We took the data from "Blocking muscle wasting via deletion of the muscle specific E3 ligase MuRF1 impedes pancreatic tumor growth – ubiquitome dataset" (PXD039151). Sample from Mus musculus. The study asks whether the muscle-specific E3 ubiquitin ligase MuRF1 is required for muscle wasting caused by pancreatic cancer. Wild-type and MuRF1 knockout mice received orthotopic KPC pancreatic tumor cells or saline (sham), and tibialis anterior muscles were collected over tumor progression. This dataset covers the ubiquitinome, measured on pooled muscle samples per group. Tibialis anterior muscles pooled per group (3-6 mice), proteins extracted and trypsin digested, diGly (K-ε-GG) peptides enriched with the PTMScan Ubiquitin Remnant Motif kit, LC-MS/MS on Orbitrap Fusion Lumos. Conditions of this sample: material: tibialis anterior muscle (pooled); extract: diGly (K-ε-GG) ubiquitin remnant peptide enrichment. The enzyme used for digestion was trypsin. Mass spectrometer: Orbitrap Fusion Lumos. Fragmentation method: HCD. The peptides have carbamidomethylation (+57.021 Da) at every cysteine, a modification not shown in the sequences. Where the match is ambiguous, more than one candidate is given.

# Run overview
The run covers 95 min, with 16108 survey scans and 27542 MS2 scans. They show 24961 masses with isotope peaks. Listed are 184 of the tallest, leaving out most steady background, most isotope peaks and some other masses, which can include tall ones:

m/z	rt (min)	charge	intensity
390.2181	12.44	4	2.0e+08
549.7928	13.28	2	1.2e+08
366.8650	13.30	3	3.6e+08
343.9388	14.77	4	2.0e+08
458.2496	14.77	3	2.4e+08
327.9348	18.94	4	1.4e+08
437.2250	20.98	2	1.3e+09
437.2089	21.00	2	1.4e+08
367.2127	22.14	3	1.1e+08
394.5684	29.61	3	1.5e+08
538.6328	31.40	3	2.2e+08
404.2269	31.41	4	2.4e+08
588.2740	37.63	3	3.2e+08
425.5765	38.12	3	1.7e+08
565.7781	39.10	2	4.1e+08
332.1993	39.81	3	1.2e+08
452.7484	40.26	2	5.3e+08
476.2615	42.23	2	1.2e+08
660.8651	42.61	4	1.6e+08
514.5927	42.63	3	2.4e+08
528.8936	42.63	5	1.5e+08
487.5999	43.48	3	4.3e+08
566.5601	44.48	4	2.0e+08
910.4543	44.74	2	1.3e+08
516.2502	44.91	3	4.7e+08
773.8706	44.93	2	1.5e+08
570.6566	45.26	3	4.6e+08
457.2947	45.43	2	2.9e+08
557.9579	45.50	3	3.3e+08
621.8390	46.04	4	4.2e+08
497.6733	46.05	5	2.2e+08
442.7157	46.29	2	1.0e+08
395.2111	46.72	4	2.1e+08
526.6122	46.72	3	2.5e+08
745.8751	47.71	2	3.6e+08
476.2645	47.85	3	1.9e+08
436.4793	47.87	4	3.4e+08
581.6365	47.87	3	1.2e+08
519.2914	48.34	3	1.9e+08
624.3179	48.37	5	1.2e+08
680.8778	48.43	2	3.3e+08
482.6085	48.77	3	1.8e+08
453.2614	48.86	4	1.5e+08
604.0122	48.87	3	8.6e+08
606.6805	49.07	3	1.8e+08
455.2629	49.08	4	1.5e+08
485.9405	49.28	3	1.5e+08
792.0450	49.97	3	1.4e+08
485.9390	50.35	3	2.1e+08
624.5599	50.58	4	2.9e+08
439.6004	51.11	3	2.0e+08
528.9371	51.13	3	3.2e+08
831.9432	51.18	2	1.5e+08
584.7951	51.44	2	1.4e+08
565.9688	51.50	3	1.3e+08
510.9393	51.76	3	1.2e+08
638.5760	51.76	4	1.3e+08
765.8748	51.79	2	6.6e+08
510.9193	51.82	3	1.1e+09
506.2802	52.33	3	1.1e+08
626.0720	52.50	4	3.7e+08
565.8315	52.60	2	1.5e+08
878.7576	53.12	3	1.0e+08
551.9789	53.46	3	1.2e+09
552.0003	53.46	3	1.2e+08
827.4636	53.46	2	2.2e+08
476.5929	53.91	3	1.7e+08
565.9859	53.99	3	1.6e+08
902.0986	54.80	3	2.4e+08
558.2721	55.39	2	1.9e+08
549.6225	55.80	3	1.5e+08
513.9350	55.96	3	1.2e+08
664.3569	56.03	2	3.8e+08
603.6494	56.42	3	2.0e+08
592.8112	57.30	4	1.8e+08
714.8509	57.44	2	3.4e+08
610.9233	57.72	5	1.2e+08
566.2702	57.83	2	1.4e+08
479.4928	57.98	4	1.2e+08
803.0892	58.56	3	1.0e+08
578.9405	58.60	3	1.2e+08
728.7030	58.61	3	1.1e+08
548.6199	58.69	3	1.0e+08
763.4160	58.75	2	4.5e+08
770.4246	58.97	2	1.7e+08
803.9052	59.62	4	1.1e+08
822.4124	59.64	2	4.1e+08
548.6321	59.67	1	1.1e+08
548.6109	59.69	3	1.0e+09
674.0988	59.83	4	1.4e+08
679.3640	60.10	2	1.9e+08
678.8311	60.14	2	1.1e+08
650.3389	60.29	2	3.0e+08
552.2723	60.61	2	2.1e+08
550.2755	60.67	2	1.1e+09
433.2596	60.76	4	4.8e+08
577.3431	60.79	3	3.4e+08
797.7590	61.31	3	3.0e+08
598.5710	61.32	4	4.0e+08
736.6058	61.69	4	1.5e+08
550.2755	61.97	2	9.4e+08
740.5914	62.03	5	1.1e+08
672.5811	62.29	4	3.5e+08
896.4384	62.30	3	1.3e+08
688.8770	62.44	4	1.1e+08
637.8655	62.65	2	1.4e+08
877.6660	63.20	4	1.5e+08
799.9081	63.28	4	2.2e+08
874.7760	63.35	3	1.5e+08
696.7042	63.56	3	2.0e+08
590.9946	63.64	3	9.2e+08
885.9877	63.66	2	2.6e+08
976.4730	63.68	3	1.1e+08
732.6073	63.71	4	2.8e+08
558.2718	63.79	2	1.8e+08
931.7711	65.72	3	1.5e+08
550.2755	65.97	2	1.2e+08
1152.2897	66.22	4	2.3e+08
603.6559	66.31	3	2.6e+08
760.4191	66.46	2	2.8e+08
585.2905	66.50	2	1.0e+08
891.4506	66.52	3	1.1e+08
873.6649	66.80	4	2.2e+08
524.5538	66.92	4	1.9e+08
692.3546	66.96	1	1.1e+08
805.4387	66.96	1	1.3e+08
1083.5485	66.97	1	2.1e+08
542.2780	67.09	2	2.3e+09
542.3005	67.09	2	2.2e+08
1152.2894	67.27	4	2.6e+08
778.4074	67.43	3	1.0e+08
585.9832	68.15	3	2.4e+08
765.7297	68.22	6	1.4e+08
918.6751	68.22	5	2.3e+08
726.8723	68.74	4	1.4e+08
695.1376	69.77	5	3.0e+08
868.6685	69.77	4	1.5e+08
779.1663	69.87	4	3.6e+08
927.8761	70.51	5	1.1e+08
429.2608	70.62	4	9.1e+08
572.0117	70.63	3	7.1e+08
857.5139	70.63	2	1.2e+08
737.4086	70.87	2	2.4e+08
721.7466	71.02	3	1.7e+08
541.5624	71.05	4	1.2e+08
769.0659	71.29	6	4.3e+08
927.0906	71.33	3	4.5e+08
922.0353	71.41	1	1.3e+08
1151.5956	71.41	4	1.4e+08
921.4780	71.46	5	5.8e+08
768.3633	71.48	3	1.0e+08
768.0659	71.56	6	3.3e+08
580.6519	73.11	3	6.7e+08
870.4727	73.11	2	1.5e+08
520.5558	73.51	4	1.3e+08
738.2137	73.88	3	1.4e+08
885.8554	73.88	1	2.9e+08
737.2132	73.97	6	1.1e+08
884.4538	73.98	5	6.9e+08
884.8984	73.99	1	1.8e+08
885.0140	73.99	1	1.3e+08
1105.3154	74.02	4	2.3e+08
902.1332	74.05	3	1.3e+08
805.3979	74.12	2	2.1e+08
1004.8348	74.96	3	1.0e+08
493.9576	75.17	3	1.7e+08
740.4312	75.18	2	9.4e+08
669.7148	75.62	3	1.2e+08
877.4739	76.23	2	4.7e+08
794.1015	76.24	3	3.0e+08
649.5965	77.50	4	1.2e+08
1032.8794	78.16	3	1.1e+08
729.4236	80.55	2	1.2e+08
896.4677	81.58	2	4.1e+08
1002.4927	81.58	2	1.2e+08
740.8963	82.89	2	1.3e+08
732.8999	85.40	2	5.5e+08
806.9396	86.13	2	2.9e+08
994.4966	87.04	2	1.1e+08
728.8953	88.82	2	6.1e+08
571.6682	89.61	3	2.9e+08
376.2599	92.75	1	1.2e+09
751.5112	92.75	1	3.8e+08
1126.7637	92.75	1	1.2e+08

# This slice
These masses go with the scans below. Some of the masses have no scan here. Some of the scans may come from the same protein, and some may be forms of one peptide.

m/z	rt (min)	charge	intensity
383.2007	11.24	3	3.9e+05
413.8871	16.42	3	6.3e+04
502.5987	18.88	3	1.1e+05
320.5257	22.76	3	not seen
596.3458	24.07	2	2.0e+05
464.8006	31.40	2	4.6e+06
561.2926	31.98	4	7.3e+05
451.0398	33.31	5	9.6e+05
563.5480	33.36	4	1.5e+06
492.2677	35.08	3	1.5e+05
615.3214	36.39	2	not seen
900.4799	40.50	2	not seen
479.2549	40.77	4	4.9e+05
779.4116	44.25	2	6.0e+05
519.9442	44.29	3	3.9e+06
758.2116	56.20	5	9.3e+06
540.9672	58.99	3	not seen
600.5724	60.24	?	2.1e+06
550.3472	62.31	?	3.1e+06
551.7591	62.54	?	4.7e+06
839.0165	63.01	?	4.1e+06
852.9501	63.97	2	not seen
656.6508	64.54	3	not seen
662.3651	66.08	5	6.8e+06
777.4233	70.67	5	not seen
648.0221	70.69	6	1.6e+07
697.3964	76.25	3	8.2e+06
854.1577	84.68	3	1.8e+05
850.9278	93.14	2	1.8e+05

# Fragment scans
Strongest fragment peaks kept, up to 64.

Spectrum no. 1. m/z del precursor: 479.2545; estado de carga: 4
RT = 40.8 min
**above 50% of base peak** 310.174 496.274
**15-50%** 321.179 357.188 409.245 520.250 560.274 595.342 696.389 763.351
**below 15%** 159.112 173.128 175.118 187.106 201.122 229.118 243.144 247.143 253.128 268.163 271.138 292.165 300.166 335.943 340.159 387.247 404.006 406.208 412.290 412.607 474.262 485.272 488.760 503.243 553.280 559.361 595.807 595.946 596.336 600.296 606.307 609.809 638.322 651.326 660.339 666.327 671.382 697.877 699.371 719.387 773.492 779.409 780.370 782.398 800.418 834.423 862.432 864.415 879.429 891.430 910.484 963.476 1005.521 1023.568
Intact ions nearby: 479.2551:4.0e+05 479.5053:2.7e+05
Proposed sequence: NK(+114.04)YGGEKIDVTVSVYK
Match confidence: firm
Other contenders: n/a
From: Myomesin 2 (Myom2, Q14BI5)
Annotated peaks: [(159.112, "internal VS-28"), (173.128, "internal VT-28"), (187.106, "internal VS"), (201.122, "internal VT"), (229.118, "internal ID"), (292.165, "y2-18"), (310.174, "y2"), (340.159, "b2-17"), (357.188, "b2"), (406.208, "internal K(+114.04)Y"), (409.245, "y3"), (496.274, "y4"), (520.250, "b3"), (560.274, "b9(2+)"), (595.342, "y5"), (609.809, "b10(2+)"), (651.326, "b11-18(2+)"), (660.339, "b11(2+)"), (696.389, "y6"), (697.877, "y13(2+)"), (779.409, "y14(2+)"), (891.430, "b7"), (910.484, "y8"), (1023.568, "y9")]

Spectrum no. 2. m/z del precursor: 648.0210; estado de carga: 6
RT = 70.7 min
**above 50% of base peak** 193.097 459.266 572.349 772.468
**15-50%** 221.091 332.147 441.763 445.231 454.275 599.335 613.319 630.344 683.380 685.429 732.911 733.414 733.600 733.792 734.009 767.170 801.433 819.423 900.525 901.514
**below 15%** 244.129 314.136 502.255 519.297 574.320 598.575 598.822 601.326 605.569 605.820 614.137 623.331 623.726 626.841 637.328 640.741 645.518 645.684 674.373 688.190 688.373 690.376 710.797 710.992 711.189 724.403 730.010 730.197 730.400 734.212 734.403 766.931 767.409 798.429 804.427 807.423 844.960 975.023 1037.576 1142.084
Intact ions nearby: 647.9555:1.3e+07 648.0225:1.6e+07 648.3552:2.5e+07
Proposed sequence: GYLDKLEPSKITKFENAFLSHVISQHQSLLGNIR
Match confidence: firm
Other contenders: n/a
From: ATP synthase F(1) complex subunit alpha, mitochondrial (Atp5f1a, Q03265)
Annotated peaks: [(193.097, "a2"), (221.091, "b2"), (244.129, "internal DK"), (441.763, "y8-18(2+)"), (459.266, "y4"), (502.255, "b9(2+)"), (519.297, "y9(2+)"), (572.349, "y5"), (574.320, "y10-18(2+)"), (626.841, "y11(2+)"), (645.684, "b17(3+)"), (674.373, "y12-18(2+)"), (683.380, "y12(2+)"), (685.429, "y6"), (690.376, "b6"), (724.403, "y13-17(2+)"), (732.911, "y13(2+)"), (733.414, "y13(2+) iso1"), (772.468, "y7"), (801.433, "y14(2+)"), (819.423, "b7"), (844.960, "y15(2+)"), (900.525, "y8"), (901.514, "y16(2+)"), (975.023, "y17(2+)"), (1037.576, "y9")]

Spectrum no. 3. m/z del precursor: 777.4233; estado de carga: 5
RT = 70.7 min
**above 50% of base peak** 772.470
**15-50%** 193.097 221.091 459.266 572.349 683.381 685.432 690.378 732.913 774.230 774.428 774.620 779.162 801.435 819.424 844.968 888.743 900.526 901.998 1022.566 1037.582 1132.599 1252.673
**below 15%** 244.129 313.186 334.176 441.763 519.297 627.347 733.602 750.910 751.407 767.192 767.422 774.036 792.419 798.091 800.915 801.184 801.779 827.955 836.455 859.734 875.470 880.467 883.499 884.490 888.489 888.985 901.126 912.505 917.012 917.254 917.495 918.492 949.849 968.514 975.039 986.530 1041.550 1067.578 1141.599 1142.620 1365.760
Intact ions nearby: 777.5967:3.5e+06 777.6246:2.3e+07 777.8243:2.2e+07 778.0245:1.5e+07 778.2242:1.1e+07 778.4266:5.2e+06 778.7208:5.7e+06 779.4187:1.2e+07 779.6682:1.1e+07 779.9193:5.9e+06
The same neutral mass as scan 2, in a different charge state and at about the same time. Recurring here: that scan's y8, y9, y9(2+), y12(2+), y13(2+), y14(2+), y15(2+) and y17(2+).
Proposed sequence: GYLDKLEPSKITKFENAFLSHVISQHQSLLGNIR
Match confidence: firm
Other contenders: n/a
From: ATP synthase F(1) complex subunit alpha, mitochondrial (Atp5f1a, Q03265)
Annotated peaks: [(193.097, "a2"), (221.091, "b2"), (244.129, "internal DK"), (313.186, "internal PSK"), (334.176, "b3"), (441.763, "y8-18(2+)"), (459.266, "y4"), (519.297, "y9(2+)"), (572.349, "y5"), (683.381, "y12(2+)"), (685.432, "y6"), (690.378, "b6"), (732.913, "y13(2+)"), (772.470, "y7"), (801.435, "y14(2+)"), (819.424, "b7"), (836.455, "y15-17(2+)"), (844.968, "y15(2+)"), (875.470, "b15(2+)"), (880.467, "y23(3+)"), (883.499, "y8-17"), (900.526, "y8"), (975.039, "y17(2+)"), (1037.582, "y9"), (1041.550, "b18(2+)"), (1067.578, "y19(2+)"), (1132.599, "b20-18(2+)"), (1141.599, "b20(2+)"), (1252.673, "y11"), (1365.760, "y12")]

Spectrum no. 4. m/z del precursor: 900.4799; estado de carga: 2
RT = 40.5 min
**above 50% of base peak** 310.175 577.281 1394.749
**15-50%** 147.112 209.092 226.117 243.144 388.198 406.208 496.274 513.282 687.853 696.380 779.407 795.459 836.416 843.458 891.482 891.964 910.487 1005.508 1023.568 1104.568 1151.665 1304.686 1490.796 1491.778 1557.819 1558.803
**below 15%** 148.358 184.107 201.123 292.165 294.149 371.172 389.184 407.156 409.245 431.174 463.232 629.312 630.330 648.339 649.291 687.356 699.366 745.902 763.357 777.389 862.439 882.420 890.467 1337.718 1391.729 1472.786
Against scan 1, the neutral mass is about 114.04 Da lighter. Recurring here: scan 1's y2, y3, y4, y6, y8, y9 and y14(2+). Shifted by that mass: that scan's b2 to 243.144, b3 to 406.208, b7 to 777.389.
Proposed sequence: NKYGGEKIDVTVSVYK
Match confidence: firm
Other contenders: n/a
From: Myomesin 2 (Myom2, Q14BI5)
Annotated peaks: [(147.112, "y1"), (201.123, "internal VT"), (226.117, "b2-17"), (243.144, "b2"), (292.165, "y2-18"), (310.175, "y2"), (388.198, "b3-18"), (389.184, "b3-17"), (406.208, "b3"), (407.156, "internal YGGE"), (409.245, "y3"), (463.232, "b4"), (496.274, "y4"), (649.291, "b6"), (687.356, "b13-18(2+)"), (687.853, "b13-17(2+)"), (696.380, "y6"), (745.902, "b14(2+)"), (777.389, "b7"), (779.407, "y14(2+)"), (795.459, "y7"), (843.458, "y15(2+)"), (890.467, "b8"), (891.482, "precursor-18(2+)"), (891.964, "precursor-17(2+)"), (910.487, "y8"), (1005.508, "b9"), (1023.568, "y9"), (1104.568, "b10"), (1151.665, "y10"), (1304.686, "b12"), (1337.718, "y12"), (1391.729, "b13"), (1394.749, "y13"), (1472.786, "b14-18"), (1490.796, "b14"), (1557.819, "y14")]

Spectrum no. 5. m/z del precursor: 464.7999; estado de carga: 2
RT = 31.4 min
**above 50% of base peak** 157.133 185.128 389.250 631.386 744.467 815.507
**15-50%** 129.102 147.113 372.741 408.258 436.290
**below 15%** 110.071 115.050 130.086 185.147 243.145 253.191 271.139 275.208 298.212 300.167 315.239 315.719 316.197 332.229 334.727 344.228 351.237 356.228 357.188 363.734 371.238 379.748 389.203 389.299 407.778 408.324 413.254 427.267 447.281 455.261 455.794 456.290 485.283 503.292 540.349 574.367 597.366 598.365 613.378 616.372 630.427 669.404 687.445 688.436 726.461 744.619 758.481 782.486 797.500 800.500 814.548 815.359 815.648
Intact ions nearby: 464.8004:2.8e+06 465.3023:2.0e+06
Proposed sequence: unassigned

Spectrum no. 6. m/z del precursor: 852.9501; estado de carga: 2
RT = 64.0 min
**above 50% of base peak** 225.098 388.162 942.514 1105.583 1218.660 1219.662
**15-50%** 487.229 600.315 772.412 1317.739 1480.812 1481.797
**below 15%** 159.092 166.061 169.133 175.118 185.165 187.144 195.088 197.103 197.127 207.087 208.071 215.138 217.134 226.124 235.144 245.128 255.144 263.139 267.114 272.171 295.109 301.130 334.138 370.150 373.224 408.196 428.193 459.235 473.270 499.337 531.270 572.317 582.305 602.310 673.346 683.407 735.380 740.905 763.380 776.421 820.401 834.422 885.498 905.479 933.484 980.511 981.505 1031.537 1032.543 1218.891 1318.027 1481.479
Proposed sequence: SHYVLYGLVAAMQPR
Match confidence: firm
Other contenders: n/a
From: 26S proteasome non-ATPase regulatory subunit 2 (Psmd2, Q8VDM4)
Annotated peaks: [(175.118, "y1"), (197.103, "a2"), (207.087, "b2-18"), (225.098, "b2"), (235.144, "internal YV-28"), (255.144, "y2-17"), (263.139, "internal YV"), (272.171, "y2"), (301.130, "internal HY"), (370.150, "b3-18"), (388.162, "b3"), (459.235, "a4"), (487.229, "b4"), (531.270, "y4"), (572.317, "a5"), (582.305, "b5-18"), (600.315, "b5"), (602.310, "y5"), (673.346, "y6"), (735.380, "a6"), (740.905, "y13(2+)"), (763.380, "b6"), (772.412, "y7"), (820.401, "b7"), (885.498, "y8"), (933.484, "b8"), (942.514, "y9"), (1032.543, "b9"), (1105.583, "y10"), (1218.660, "y11"), (1219.662, "y11 iso1"), (1317.739, "y12"), (1480.812, "y13")]

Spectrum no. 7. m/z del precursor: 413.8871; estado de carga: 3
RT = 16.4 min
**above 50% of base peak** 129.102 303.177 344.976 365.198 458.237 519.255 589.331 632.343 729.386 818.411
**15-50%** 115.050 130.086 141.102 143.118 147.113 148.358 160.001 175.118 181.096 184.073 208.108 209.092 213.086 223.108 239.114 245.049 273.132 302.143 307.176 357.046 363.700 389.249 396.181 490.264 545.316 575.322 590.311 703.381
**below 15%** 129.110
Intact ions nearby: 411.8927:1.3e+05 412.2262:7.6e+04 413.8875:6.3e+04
Proposed sequence: QPVPDASK(+114.04)QR
Match confidence: firm
Other contenders: n/a
From: Isoform 2 of PDZ and LIM domain protein 7 (Pdlim7, Q3TJD7-2) (or a close relative)
Annotated peaks: [(175.118, "y1"), (208.108, "b2-18"), (209.092, "b2-17"), (303.177, "y2"), (307.176, "b3-18"), (458.237, "y7(2+)"), (519.255, "b5-18"), (545.316, "y3"), (632.343, "y4"), (703.381, "y5"), (818.411, "y6")]

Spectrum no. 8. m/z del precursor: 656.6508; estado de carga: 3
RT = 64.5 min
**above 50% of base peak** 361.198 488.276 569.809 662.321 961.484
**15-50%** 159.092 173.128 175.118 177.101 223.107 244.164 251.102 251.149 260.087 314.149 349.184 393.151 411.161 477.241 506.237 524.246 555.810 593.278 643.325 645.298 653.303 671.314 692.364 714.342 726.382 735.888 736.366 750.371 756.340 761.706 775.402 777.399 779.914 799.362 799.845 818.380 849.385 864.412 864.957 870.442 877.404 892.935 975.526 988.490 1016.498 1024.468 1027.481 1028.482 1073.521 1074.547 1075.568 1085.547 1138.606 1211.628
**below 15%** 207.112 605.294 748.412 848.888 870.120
Proposed sequence: GFAVM(+15.99)ALAYYNYDDLPK at M+1
Match confidence: fair
Other contenders: n/a
From: Acyl-coenzyme A thioesterase 1 (Acot1, O55137) (or a close relative), if the peptide is right
Annotated peaks: [(177.101, "a2"), (244.164, "y2"), (593.278, "b6"), (714.342, "y12-18(2+)"), (750.371, "y6"), (777.399, "b8"), (864.412, "y7"), (1027.481, "y8"), (1028.482, "y8 iso1")]

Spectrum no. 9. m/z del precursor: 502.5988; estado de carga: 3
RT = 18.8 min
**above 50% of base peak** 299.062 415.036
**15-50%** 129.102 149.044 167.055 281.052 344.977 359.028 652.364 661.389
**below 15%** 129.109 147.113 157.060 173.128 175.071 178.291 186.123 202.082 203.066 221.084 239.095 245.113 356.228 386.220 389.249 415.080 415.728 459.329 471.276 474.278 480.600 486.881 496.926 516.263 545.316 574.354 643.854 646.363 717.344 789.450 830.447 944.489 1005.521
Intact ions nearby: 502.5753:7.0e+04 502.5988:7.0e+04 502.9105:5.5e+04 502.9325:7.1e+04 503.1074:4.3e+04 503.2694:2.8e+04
Proposed sequence: SDGKISEQSDAKLK
Match confidence: firm
Other contenders: n/a
From: ATP synthase F(1) complex subunit alpha, mitochondrial (Atp5f1a, Q03265)
Annotated peaks: [(129.102, "y1-18"), (147.113, "y1"), (175.071, "a2"), (203.066, "b2"), (386.220, "y7-18(2+)"), (459.329, "y4"), (496.926, "precursor-17(3+)"), (574.354, "y5"), (643.854, "y12-17(2+)"), (652.364, "y12(2+)"), (661.389, "y6"), (717.344, "b7"), (789.450, "y7"), (1005.521, "y9")]

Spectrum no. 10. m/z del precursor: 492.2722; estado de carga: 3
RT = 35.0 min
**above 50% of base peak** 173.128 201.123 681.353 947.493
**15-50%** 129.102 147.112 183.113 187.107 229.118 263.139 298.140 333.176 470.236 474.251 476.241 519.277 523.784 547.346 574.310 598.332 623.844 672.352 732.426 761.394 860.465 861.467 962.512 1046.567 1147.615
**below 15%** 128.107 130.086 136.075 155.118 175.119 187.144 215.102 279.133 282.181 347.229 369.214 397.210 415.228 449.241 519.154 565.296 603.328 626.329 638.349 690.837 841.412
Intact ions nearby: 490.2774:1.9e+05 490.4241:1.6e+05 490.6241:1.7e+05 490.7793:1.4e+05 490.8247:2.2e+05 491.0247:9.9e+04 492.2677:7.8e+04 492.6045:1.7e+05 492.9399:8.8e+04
Proposed sequence: IDVTVSVYKHGEK
Match confidence: good
Other contenders: n/a
From: Myomesin 2 (Myom2, Q14BI5)
Annotated peaks: [(129.102, "y1-18"), (130.086, "y1-17"), (136.075, "imm Y"), (147.112, "y1"), (187.107, "internal VS"), (201.123, "a2"), (215.102, "internal DV"), (229.118, "b2"), (263.139, "internal VY"), (333.176, "y3"), (449.241, "internal VSVY"), (470.236, "y4"), (474.251, "y8(2+)"), (523.784, "y9(2+)"), (565.296, "y10-18(2+)"), (574.310, "y10(2+)"), (598.332, "y5"), (623.844, "y11(2+)"), (672.352, "y12-18(2+)"), (681.353, "y12(2+)"), (761.394, "y6"), (860.465, "y7"), (947.493, "y8"), (1046.567, "y9"), (1147.615, "y10")]

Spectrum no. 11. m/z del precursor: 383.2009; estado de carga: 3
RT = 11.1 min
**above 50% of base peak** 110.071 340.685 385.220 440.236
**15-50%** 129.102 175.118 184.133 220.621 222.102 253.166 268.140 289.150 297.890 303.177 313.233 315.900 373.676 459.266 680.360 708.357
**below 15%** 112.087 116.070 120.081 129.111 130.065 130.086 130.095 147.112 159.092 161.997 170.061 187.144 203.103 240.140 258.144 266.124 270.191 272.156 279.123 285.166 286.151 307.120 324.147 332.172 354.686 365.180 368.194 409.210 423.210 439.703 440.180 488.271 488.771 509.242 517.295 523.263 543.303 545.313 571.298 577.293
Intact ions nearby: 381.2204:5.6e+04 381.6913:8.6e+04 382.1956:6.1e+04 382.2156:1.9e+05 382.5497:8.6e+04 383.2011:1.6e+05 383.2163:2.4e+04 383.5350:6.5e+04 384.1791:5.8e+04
Proposed sequence: LRDWHHQR
Match confidence: firm
Other contenders: n/a
From: Isoform 2 of PDZ and LIM domain protein 7 (Pdlim7, Q3TJD7-2)
Annotated peaks: [(110.071, "imm H"), (112.087, "imm R-17"), (159.092, "imm W"), (175.118, "y1"), (220.621, "y3(2+)"), (253.166, "b2-17"), (266.124, "internal HQ"), (270.191, "b2"), (285.166, "y2-18"), (286.151, "b4(2+)"), (289.150, "y4(2+)"), (303.177, "y2"), (324.147, "internal WH"), (368.194, "b3-17"), (373.676, "y5-17(2+)"), (385.220, "b3"), (423.210, "b6(2+)"), (439.703, "y6(2+)"), (440.236, "y3"), (509.242, "y7-17(2+)"), (543.303, "a4"), (571.298, "b4"), (577.293, "y4"), (680.360, "a5"), (708.357, "b5")]

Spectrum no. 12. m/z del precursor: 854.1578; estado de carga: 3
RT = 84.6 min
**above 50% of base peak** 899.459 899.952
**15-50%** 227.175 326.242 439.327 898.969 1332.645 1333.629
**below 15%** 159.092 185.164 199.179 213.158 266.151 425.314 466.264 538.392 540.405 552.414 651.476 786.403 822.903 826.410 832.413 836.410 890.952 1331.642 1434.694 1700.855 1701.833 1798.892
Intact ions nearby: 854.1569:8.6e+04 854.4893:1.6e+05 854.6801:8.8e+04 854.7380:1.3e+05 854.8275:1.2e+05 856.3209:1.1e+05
Proposed sequence: LLVILVIPPAVTPGTDQLGMFTHK
Match confidence: good
Other contenders: n/a
From: Chitinase domain-containing protein 1 (Chid1, Q922Q9)
Annotated peaks: [(199.179, "a2"), (227.175, "b2"), (266.151, "internal PPA"), (326.242, "b3"), (425.314, "internal VILV"), (439.327, "b4"), (466.264, "internal PPAVT"), (552.414, "b5"), (651.476, "b6"), (898.969, "y17(2+)"), (1331.642, "y12")]

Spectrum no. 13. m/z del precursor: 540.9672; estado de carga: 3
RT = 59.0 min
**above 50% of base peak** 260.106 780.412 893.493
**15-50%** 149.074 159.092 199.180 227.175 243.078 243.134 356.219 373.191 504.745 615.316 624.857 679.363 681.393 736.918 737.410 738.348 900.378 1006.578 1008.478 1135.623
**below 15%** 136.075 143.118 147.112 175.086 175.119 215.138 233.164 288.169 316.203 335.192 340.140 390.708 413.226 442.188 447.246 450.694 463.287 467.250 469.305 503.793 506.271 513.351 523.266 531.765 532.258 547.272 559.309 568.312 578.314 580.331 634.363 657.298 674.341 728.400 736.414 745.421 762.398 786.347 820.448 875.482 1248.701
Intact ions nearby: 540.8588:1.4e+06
Proposed sequence: MQLLEIITTDKTSK
Match confidence: firm
Other contenders: n/a
From: Trifunctional enzyme subunit alpha, mitochondrial (Hadha, Q8BMS1)
Annotated peaks: [(147.112, "y1"), (159.092, "y3-18(2+)"), (199.180, "internal LL-28"), (215.138, "internal IT"), (227.175, "internal LL"), (243.078, "b2-17"), (243.134, "internal LE"), (260.106, "b2"), (335.192, "y3"), (356.219, "internal LLE"), (373.191, "b3"), (390.708, "y7(2+)"), (447.246, "y8(2+)"), (463.287, "y4"), (469.305, "internal LLEI"), (503.793, "y9(2+)"), (559.309, "y10-18(2+)"), (568.312, "y10(2+)"), (578.314, "y5"), (615.316, "b5"), (624.857, "y11(2+)"), (679.363, "y6"), (681.393, "y12(2+)"), (728.400, "b6"), (736.414, "y13-18(2+)"), (736.918, "y13-17(2+)"), (745.421, "y13(2+)"), (762.398, "y7-18"), (780.412, "y7"), (875.482, "y8-18"), (893.493, "y8"), (1006.578, "y9"), (1135.623, "y10"), (1248.701, "y11")]

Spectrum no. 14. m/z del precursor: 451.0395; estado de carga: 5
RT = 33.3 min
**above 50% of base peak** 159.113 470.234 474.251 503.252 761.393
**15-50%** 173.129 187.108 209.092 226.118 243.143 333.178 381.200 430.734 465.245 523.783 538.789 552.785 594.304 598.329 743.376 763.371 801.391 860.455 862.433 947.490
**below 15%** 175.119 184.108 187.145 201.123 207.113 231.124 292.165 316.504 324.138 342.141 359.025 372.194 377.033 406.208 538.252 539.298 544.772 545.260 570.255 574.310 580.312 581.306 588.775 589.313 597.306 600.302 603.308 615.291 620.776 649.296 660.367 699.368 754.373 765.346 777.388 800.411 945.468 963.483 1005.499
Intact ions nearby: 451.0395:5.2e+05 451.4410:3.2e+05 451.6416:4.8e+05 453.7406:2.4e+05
Against scan 4, this peptide measures about 451.22 Da heavier. Shared peaks include scan 4's b2, b3, b6, b7 and b9. Shifted by that mass: scan 4's y1 to 598.329 (y5 here), y2 to 761.393 (y6 here), y3 to 860.455 (y7 here), y4 to 947.490 (y8 here).
Proposed sequence: NKYGGEKIDVTVSVYKHGEK
Match confidence: firm
Other contenders: n/a
From: Myomesin 2 (Myom2, Q14BI5)
Annotated peaks: [(159.113, "internal VS-28"), (173.129, "internal VT-28"), (187.108, "internal VS"), (201.123, "internal VT"), (226.118, "b2-17"), (243.143, "b2"), (292.165, "internal KY"), (316.504, "y8(3+)"), (333.178, "y3"), (372.194, "y6-18(2+)"), (381.200, "y6(2+)"), (406.208, "b3"), (430.734, "y7(2+)"), (465.245, "y8-18(2+)"), (470.234, "y4"), (474.251, "y8(2+)"), (503.252, "b9(2+)"), (523.783, "y9(2+)"), (552.785, "b10(2+)"), (574.310, "y10(2+)"), (580.312, "y5-18"), (581.306, "y5-17"), (594.304, "b11-18(2+)"), (598.329, "y5"), (603.308, "b11(2+)"), (649.296, "b6"), (743.376, "y6-18"), (761.393, "y6"), (777.388, "b7"), (860.455, "y7"), (947.490, "y8"), (1005.499, "b9")]

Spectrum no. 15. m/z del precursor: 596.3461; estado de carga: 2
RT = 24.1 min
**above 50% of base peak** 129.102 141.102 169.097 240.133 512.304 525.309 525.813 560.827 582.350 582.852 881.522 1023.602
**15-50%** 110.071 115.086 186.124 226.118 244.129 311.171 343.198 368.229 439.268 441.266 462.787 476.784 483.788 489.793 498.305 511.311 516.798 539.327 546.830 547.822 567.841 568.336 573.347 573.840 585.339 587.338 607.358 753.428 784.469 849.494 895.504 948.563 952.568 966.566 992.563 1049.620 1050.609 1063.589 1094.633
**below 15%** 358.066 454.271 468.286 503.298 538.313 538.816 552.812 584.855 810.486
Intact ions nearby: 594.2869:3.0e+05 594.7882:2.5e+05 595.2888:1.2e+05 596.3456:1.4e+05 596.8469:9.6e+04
Proposed sequence: no reliable match

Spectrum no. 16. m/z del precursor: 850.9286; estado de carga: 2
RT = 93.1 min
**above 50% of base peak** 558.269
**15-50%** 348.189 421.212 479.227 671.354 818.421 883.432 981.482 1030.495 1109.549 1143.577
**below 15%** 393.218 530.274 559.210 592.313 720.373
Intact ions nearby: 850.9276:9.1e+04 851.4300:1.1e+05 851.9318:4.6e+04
Proposed sequence: ACVQVLDPK(+114.04)SQWR
Match confidence: fair
Other contenders: ACVQVLPDK(+114.04)SQWR (speculative)
These differ by one swap of neighbours.
From: Chitinase domain-containing protein 1 (Chid1, Q922Q9), if the peptide is right
Annotated peaks (top candidate): [(530.274, "a5"), (558.269, "b5"), (671.354, "b6"), (818.421, "y5"), (883.432, "b8"), (1030.495, "y7"), (1143.577, "y8")]

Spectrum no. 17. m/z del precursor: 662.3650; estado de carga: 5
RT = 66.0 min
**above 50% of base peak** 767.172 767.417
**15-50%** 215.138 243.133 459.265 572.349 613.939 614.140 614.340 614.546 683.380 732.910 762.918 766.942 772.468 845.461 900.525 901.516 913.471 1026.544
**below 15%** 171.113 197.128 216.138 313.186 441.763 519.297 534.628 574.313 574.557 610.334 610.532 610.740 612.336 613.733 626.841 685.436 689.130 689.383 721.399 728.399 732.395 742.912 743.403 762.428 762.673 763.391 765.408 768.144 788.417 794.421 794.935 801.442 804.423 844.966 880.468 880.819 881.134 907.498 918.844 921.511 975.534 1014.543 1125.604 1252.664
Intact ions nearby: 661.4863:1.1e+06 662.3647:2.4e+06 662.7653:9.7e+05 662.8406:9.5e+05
Proposed sequence: LEPSKITKFENAFLSHVISQHQSLLGNIR at M+1
Match confidence: good
Other contenders: n/a
From: ATP synthase F(1) complex subunit alpha, mitochondrial (Atp5f1a, Q03265)
Annotated peaks: [(215.138, "a2"), (243.133, "b2"), (313.186, "internal PSK"), (441.763, "y8-18(2+)"), (459.265, "y4"), (519.297, "y9(2+)"), (534.628, "y14(3+)"), (572.349, "y5"), (574.313, "y10-18(2+)"), (626.841, "y11(2+)"), (683.380, "y12(2+)"), (685.436, "y6"), (732.910, "y13(2+)"), (772.468, "y7"), (801.442, "y14(2+)"), (844.966, "y15(2+)"), (845.461, "y15(2+) iso1"), (880.468, "y23(3+)"), (900.525, "y8"), (901.516, "y16(2+)"), (913.471, "b16-17(2+)"), (1252.664, "y11")]

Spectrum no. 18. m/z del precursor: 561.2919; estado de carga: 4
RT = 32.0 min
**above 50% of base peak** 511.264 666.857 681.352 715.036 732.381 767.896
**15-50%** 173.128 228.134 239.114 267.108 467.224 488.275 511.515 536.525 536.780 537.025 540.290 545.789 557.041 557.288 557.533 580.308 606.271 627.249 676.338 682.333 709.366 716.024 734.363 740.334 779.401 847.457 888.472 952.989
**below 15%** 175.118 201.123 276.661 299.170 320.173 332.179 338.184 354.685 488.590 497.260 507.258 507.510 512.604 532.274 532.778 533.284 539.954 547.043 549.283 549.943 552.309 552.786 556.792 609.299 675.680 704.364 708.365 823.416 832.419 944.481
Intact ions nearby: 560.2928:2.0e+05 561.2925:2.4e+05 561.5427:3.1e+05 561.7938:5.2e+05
Proposed sequence: VTHELQAMK(+114.04)DKIKENSEK
Match confidence: firm
Other contenders: n/a
From: 26S proteasome regulatory subunit 6A (Psmc3, O88685)
Annotated peaks: [(173.128, "a2"), (201.123, "b2"), (239.114, "internal TH"), (267.108, "internal HE"), (320.173, "b3-18"), (338.184, "b3"), (354.685, "b6(2+)"), (467.224, "b4"), (488.275, "y8(2+)"), (488.590, "y11(3+)"), (511.264, "y16(4+)"), (511.515, "y16(4+) iso1"), (536.525, "y17(4+)"), (536.780, "y9-18(2+)"), (545.789, "y9(2+)"), (552.309, "a5"), (556.792, "precursor-18(4+)"), (557.041, "precursor-17(4+)"), (557.288, "precursor-17(4+) iso1"), (580.308, "b5"), (606.271, "y5"), (666.857, "y10(2+)"), (681.352, "y16(3+)"), (708.365, "b6"), (715.036, "y17(3+)"), (732.381, "y11(2+)"), (734.363, "y6"), (767.896, "y12(2+)"), (779.401, "b7"), (823.416, "y13-17(2+)"), (847.457, "y7"), (888.472, "y14(2+)"), (944.481, "y15-17(2+)"), (952.989, "y15(2+)")]

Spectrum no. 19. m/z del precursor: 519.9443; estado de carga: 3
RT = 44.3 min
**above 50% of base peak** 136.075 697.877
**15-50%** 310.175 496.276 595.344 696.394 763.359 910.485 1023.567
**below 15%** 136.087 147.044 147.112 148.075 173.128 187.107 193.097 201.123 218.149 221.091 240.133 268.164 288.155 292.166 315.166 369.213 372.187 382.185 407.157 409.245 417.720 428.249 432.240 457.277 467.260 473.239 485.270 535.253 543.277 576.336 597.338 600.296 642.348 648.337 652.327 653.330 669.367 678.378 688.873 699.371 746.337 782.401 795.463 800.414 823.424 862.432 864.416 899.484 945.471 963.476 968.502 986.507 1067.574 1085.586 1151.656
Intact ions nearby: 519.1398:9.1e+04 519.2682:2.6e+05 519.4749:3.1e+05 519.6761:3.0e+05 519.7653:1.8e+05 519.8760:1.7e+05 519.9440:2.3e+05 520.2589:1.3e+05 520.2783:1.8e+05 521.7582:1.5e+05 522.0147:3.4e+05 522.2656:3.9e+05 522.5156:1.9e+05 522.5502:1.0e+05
Relative to scan 4, the neutral mass is about 242.13 Da lighter. Recurring here: scan 4's y2, y3, y4, y6, y7, y8, y9 and y10. Shifted by that mass: that scan's b4 to 221.091 (b2 here), b6 to 407.157 (b4 here), b7 to 535.253 (b5 here), b8 to 648.337 (b6 here), b9 to 763.359 (b7 here).
Proposed sequence: YGGEKIDVTVSVYK
Match confidence: firm
Other contenders: n/a
From: Myomesin 2 (Myom2, Q14BI5)
Annotated peaks: [(136.075, "imm Y"), (147.112, "y1"), (173.128, "internal VT-28"), (187.107, "internal VS"), (193.097, "a2"), (201.123, "internal VT"), (221.091, "b2"), (288.155, "internal TVS"), (292.166, "y2-18"), (310.175, "y2"), (315.166, "internal GEK"), (372.187, "internal GGEK"), (382.185, "b7(2+)"), (407.157, "b4"), (409.245, "y3"), (428.249, "internal GEKI"), (473.239, "b9-18(2+)"), (496.276, "y4"), (535.253, "b5"), (576.336, "y10(2+)"), (595.344, "y5"), (648.337, "b6"), (669.367, "y12(2+)"), (678.378, "y6-18"), (688.873, "y13-18(2+)"), (696.394, "y6"), (697.877, "y13(2+)"), (746.337, "b7-17"), (763.359, "b7"), (795.463, "y7"), (862.432, "b8"), (910.485, "y8"), (945.471, "b9-18"), (963.476, "b9"), (1023.567, "y9"), (1151.656, "y10")]

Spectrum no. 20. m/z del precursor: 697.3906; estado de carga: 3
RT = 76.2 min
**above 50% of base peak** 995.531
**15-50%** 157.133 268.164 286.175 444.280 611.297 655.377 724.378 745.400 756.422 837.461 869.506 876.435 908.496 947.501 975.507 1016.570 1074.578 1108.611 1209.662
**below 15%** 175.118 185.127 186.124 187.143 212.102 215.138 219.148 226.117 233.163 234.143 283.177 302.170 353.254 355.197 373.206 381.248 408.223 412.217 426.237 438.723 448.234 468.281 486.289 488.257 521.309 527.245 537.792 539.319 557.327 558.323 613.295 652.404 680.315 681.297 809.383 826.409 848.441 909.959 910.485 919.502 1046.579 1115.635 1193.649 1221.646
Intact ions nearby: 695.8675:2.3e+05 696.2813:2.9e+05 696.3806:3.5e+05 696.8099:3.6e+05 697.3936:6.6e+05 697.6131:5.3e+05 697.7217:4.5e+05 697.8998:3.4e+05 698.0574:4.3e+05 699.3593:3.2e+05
Proposed sequence: SGRPISFMVVFITPNPLSK
Match confidence: firm
Other contenders: n/a
From: Rho guanine nucleotide exchange factor 10-like protein (Arhgef10l, A2AWP8)
Annotated peaks: [(234.143, "y2"), (373.206, "b7(2+)"), (412.217, "internal NPLS"), (426.237, "internal ITPN"), (438.723, "b8(2+)"), (444.280, "y4"), (488.257, "b9(2+)"), (537.792, "b10(2+)"), (558.323, "y5"), (655.377, "y6"), (745.400, "b7"), (756.422, "y7"), (848.441, "a8"), (869.506, "y8"), (876.435, "b8"), (975.507, "b9"), (1016.570, "y9"), (1046.579, "a10"), (1074.578, "b10"), (1115.635, "y10"), (1193.649, "a11"), (1221.646, "b11")]

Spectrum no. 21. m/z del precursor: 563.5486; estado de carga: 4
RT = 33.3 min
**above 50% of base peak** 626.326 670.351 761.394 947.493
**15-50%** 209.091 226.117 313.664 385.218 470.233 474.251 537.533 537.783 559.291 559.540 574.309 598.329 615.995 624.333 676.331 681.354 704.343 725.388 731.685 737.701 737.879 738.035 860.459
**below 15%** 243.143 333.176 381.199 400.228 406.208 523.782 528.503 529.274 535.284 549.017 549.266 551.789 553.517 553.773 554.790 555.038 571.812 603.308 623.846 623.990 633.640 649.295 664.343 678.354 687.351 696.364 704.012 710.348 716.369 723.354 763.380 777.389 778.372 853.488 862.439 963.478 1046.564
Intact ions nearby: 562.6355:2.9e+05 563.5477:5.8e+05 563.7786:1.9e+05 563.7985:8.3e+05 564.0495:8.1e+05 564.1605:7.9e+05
Same neutral mass as scan 14, at another charge and at about the same time. Recurring here: that scan's y5, y6, y6(2+), y7, y8, y8(2+), y9(2+) and y10(2+).
Proposed sequence: NKYGGEKIDVTVSVYKHGEK
Match confidence: firm
Other contenders: n/a
From: Myomesin 2 (Myom2, Q14BI5)
Annotated peaks: [(226.117, "b2-17"), (243.143, "b2"), (333.176, "y3"), (381.199, "y6(2+)"), (406.208, "b3"), (470.233, "y4"), (474.251, "y8(2+)"), (523.782, "y9(2+)"), (559.291, "precursor-17(4+)"), (559.540, "precursor-17(4+) iso1"), (574.309, "y10(2+)"), (598.329, "y5"), (603.308, "b11(2+)"), (615.995, "y17(3+)"), (623.846, "y11(2+)"), (649.295, "b6"), (670.351, "y18(3+)"), (681.354, "y12(2+)"), (687.351, "b13-18(2+)"), (696.364, "b13(2+)"), (761.394, "y6"), (777.389, "b7"), (860.459, "y7"), (947.493, "y8"), (1046.564, "y9")]

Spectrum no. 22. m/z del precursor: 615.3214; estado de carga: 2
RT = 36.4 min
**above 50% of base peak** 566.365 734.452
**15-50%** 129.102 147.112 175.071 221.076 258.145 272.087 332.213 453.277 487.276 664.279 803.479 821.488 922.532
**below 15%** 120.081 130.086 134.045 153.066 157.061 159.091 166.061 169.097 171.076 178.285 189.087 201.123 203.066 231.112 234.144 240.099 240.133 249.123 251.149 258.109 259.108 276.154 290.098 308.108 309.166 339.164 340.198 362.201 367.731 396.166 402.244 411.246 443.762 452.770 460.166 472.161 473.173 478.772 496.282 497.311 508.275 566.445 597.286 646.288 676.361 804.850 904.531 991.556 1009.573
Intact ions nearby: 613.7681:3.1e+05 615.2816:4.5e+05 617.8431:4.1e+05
Proposed sequence: PK(+114.04)LIPASTSSD
Match confidence: firm
Other contenders: n/a
From: Myomesin 2 (Myom2, Q14BI5)
Annotated peaks: [(134.045, "y1"), (157.061, "internal SS-18"), (169.097, "internal PA"), (171.076, "internal ST-18"), (175.071, "internal SS"), (189.087, "internal ST"), (203.066, "y2-18"), (221.076, "y2"), (290.098, "y3-18"), (308.108, "y3"), (332.213, "b5(2+)"), (340.198, "b2"), (367.731, "b6(2+)"), (402.244, "b7-18(2+)"), (411.246, "b7(2+)"), (452.770, "b8-18(2+)"), (453.277, "b3"), (496.282, "b9-18(2+)"), (566.365, "b4"), (664.279, "y7"), (734.452, "b6"), (803.479, "b7-18"), (821.488, "b7"), (904.531, "b8-18"), (922.532, "b8"), (991.556, "b9-18"), (1009.573, "b9")]

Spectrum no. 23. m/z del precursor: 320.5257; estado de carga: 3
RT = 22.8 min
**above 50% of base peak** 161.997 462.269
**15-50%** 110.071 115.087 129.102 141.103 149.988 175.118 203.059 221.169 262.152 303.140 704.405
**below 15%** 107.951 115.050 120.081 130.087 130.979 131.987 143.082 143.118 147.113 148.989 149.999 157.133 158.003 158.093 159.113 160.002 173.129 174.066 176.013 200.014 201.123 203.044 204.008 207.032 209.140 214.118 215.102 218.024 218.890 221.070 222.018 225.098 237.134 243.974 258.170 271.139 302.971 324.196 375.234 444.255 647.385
Proposed sequence: AAIK(+114.04)SLSR
Match confidence: firm
Other contenders: n/a
From: 26S proteasome non-ATPase regulatory subunit 5 (Psmd5, Q8BJY1)
Annotated peaks: [(115.087, "a2"), (143.082, "b2"), (158.093, "y1-17"), (175.118, "y1"), (262.152, "y2"), (375.234, "y3"), (444.255, "y4-18"), (462.269, "y4"), (704.405, "y5")]

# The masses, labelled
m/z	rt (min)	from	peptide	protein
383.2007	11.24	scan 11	LRDWHHQR	Pdlim7
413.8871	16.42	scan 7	QPVPDASK(+114.04)QR	Pdlim7 (or a close relative)
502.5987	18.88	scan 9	SDGKISEQSDAKLK	Atp5f1a
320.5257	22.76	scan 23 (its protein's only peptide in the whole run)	AAIK(+114.04)SLSR	Psmd5 (rests on one peptide)
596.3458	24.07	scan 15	no label	-
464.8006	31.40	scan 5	no label	-
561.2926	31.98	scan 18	VTHELQAMK(+114.04)DKIKENSEK	Psmc3
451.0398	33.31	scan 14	NKYGGEKIDVTVSVYKHGEK	Myom2
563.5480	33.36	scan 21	NKYGGEKIDVTVSVYKHGEK	Myom2
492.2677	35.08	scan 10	IDVTVSVYKHGEK	Myom2
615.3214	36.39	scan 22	PK(+114.04)LIPASTSSD	Myom2
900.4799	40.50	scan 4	NKYGGEKIDVTVSVYK	Myom2
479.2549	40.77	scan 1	NK(+114.04)YGGEKIDVTVSVYK	Myom2
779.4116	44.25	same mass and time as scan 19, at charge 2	YGGEKIDVTVSVYK	Myom2
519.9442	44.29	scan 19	YGGEKIDVTVSVYK	Myom2
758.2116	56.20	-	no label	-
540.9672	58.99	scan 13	MQLLEIITTDKTSK	Hadha
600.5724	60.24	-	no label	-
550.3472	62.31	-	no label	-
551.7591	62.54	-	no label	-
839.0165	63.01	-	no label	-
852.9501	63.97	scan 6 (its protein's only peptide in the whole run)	SHYVLYGLVAAMQPR	Psmd2 (rests on one peptide)
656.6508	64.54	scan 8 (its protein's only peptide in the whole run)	GFAVM(+15.99)ALAYYNYDDLPK at M+1 (uncertain)	Acot1 (or a close relative), if the peptide is right (rests on one peptide)
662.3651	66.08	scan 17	LEPSKITKFENAFLSHVISQHQSLLGNIR at M+1	Atp5f1a
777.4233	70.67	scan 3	GYLDKLEPSKITKFENAFLSHVISQHQSLLGNIR	Atp5f1a
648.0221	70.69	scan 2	GYLDKLEPSKITKFENAFLSHVISQHQSLLGNIR	Atp5f1a
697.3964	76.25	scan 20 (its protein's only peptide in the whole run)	SGRPISFMVVFITPNPLSK	Arhgef10l (rests on one peptide)
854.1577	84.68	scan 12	LLVILVIPPAVTPGTDQLGMFTHK	Chid1
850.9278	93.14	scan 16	ACVQVLDPK(+114.04)SQWR (uncertain)	Chid1, if the peptide is right

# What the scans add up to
- Scans 1, 4, 10, 14, 19, 21 and 22: 5 peptides of Myomesin 2 (Myom2, Q14BI5). These scans cover residues 1422-1441 and 1453-1463 of its 1463 residues.
- Scans 2, 3, 9 and 17: 3 peptides of ATP synthase F(1) complex subunit alpha, mitochondrial (Atp5f1a, Q03265). These scans cover residues 494-541 of its 553 residues.
- Scans 7 and 11: 2 peptides of Isoform 2 of PDZ and LIM domain protein 7 (Pdlim7, Q3TJD7-2). These scans cover residues 104-113 and 172-179 of its 188 residues. 1 of the peptides could also come from a close relative.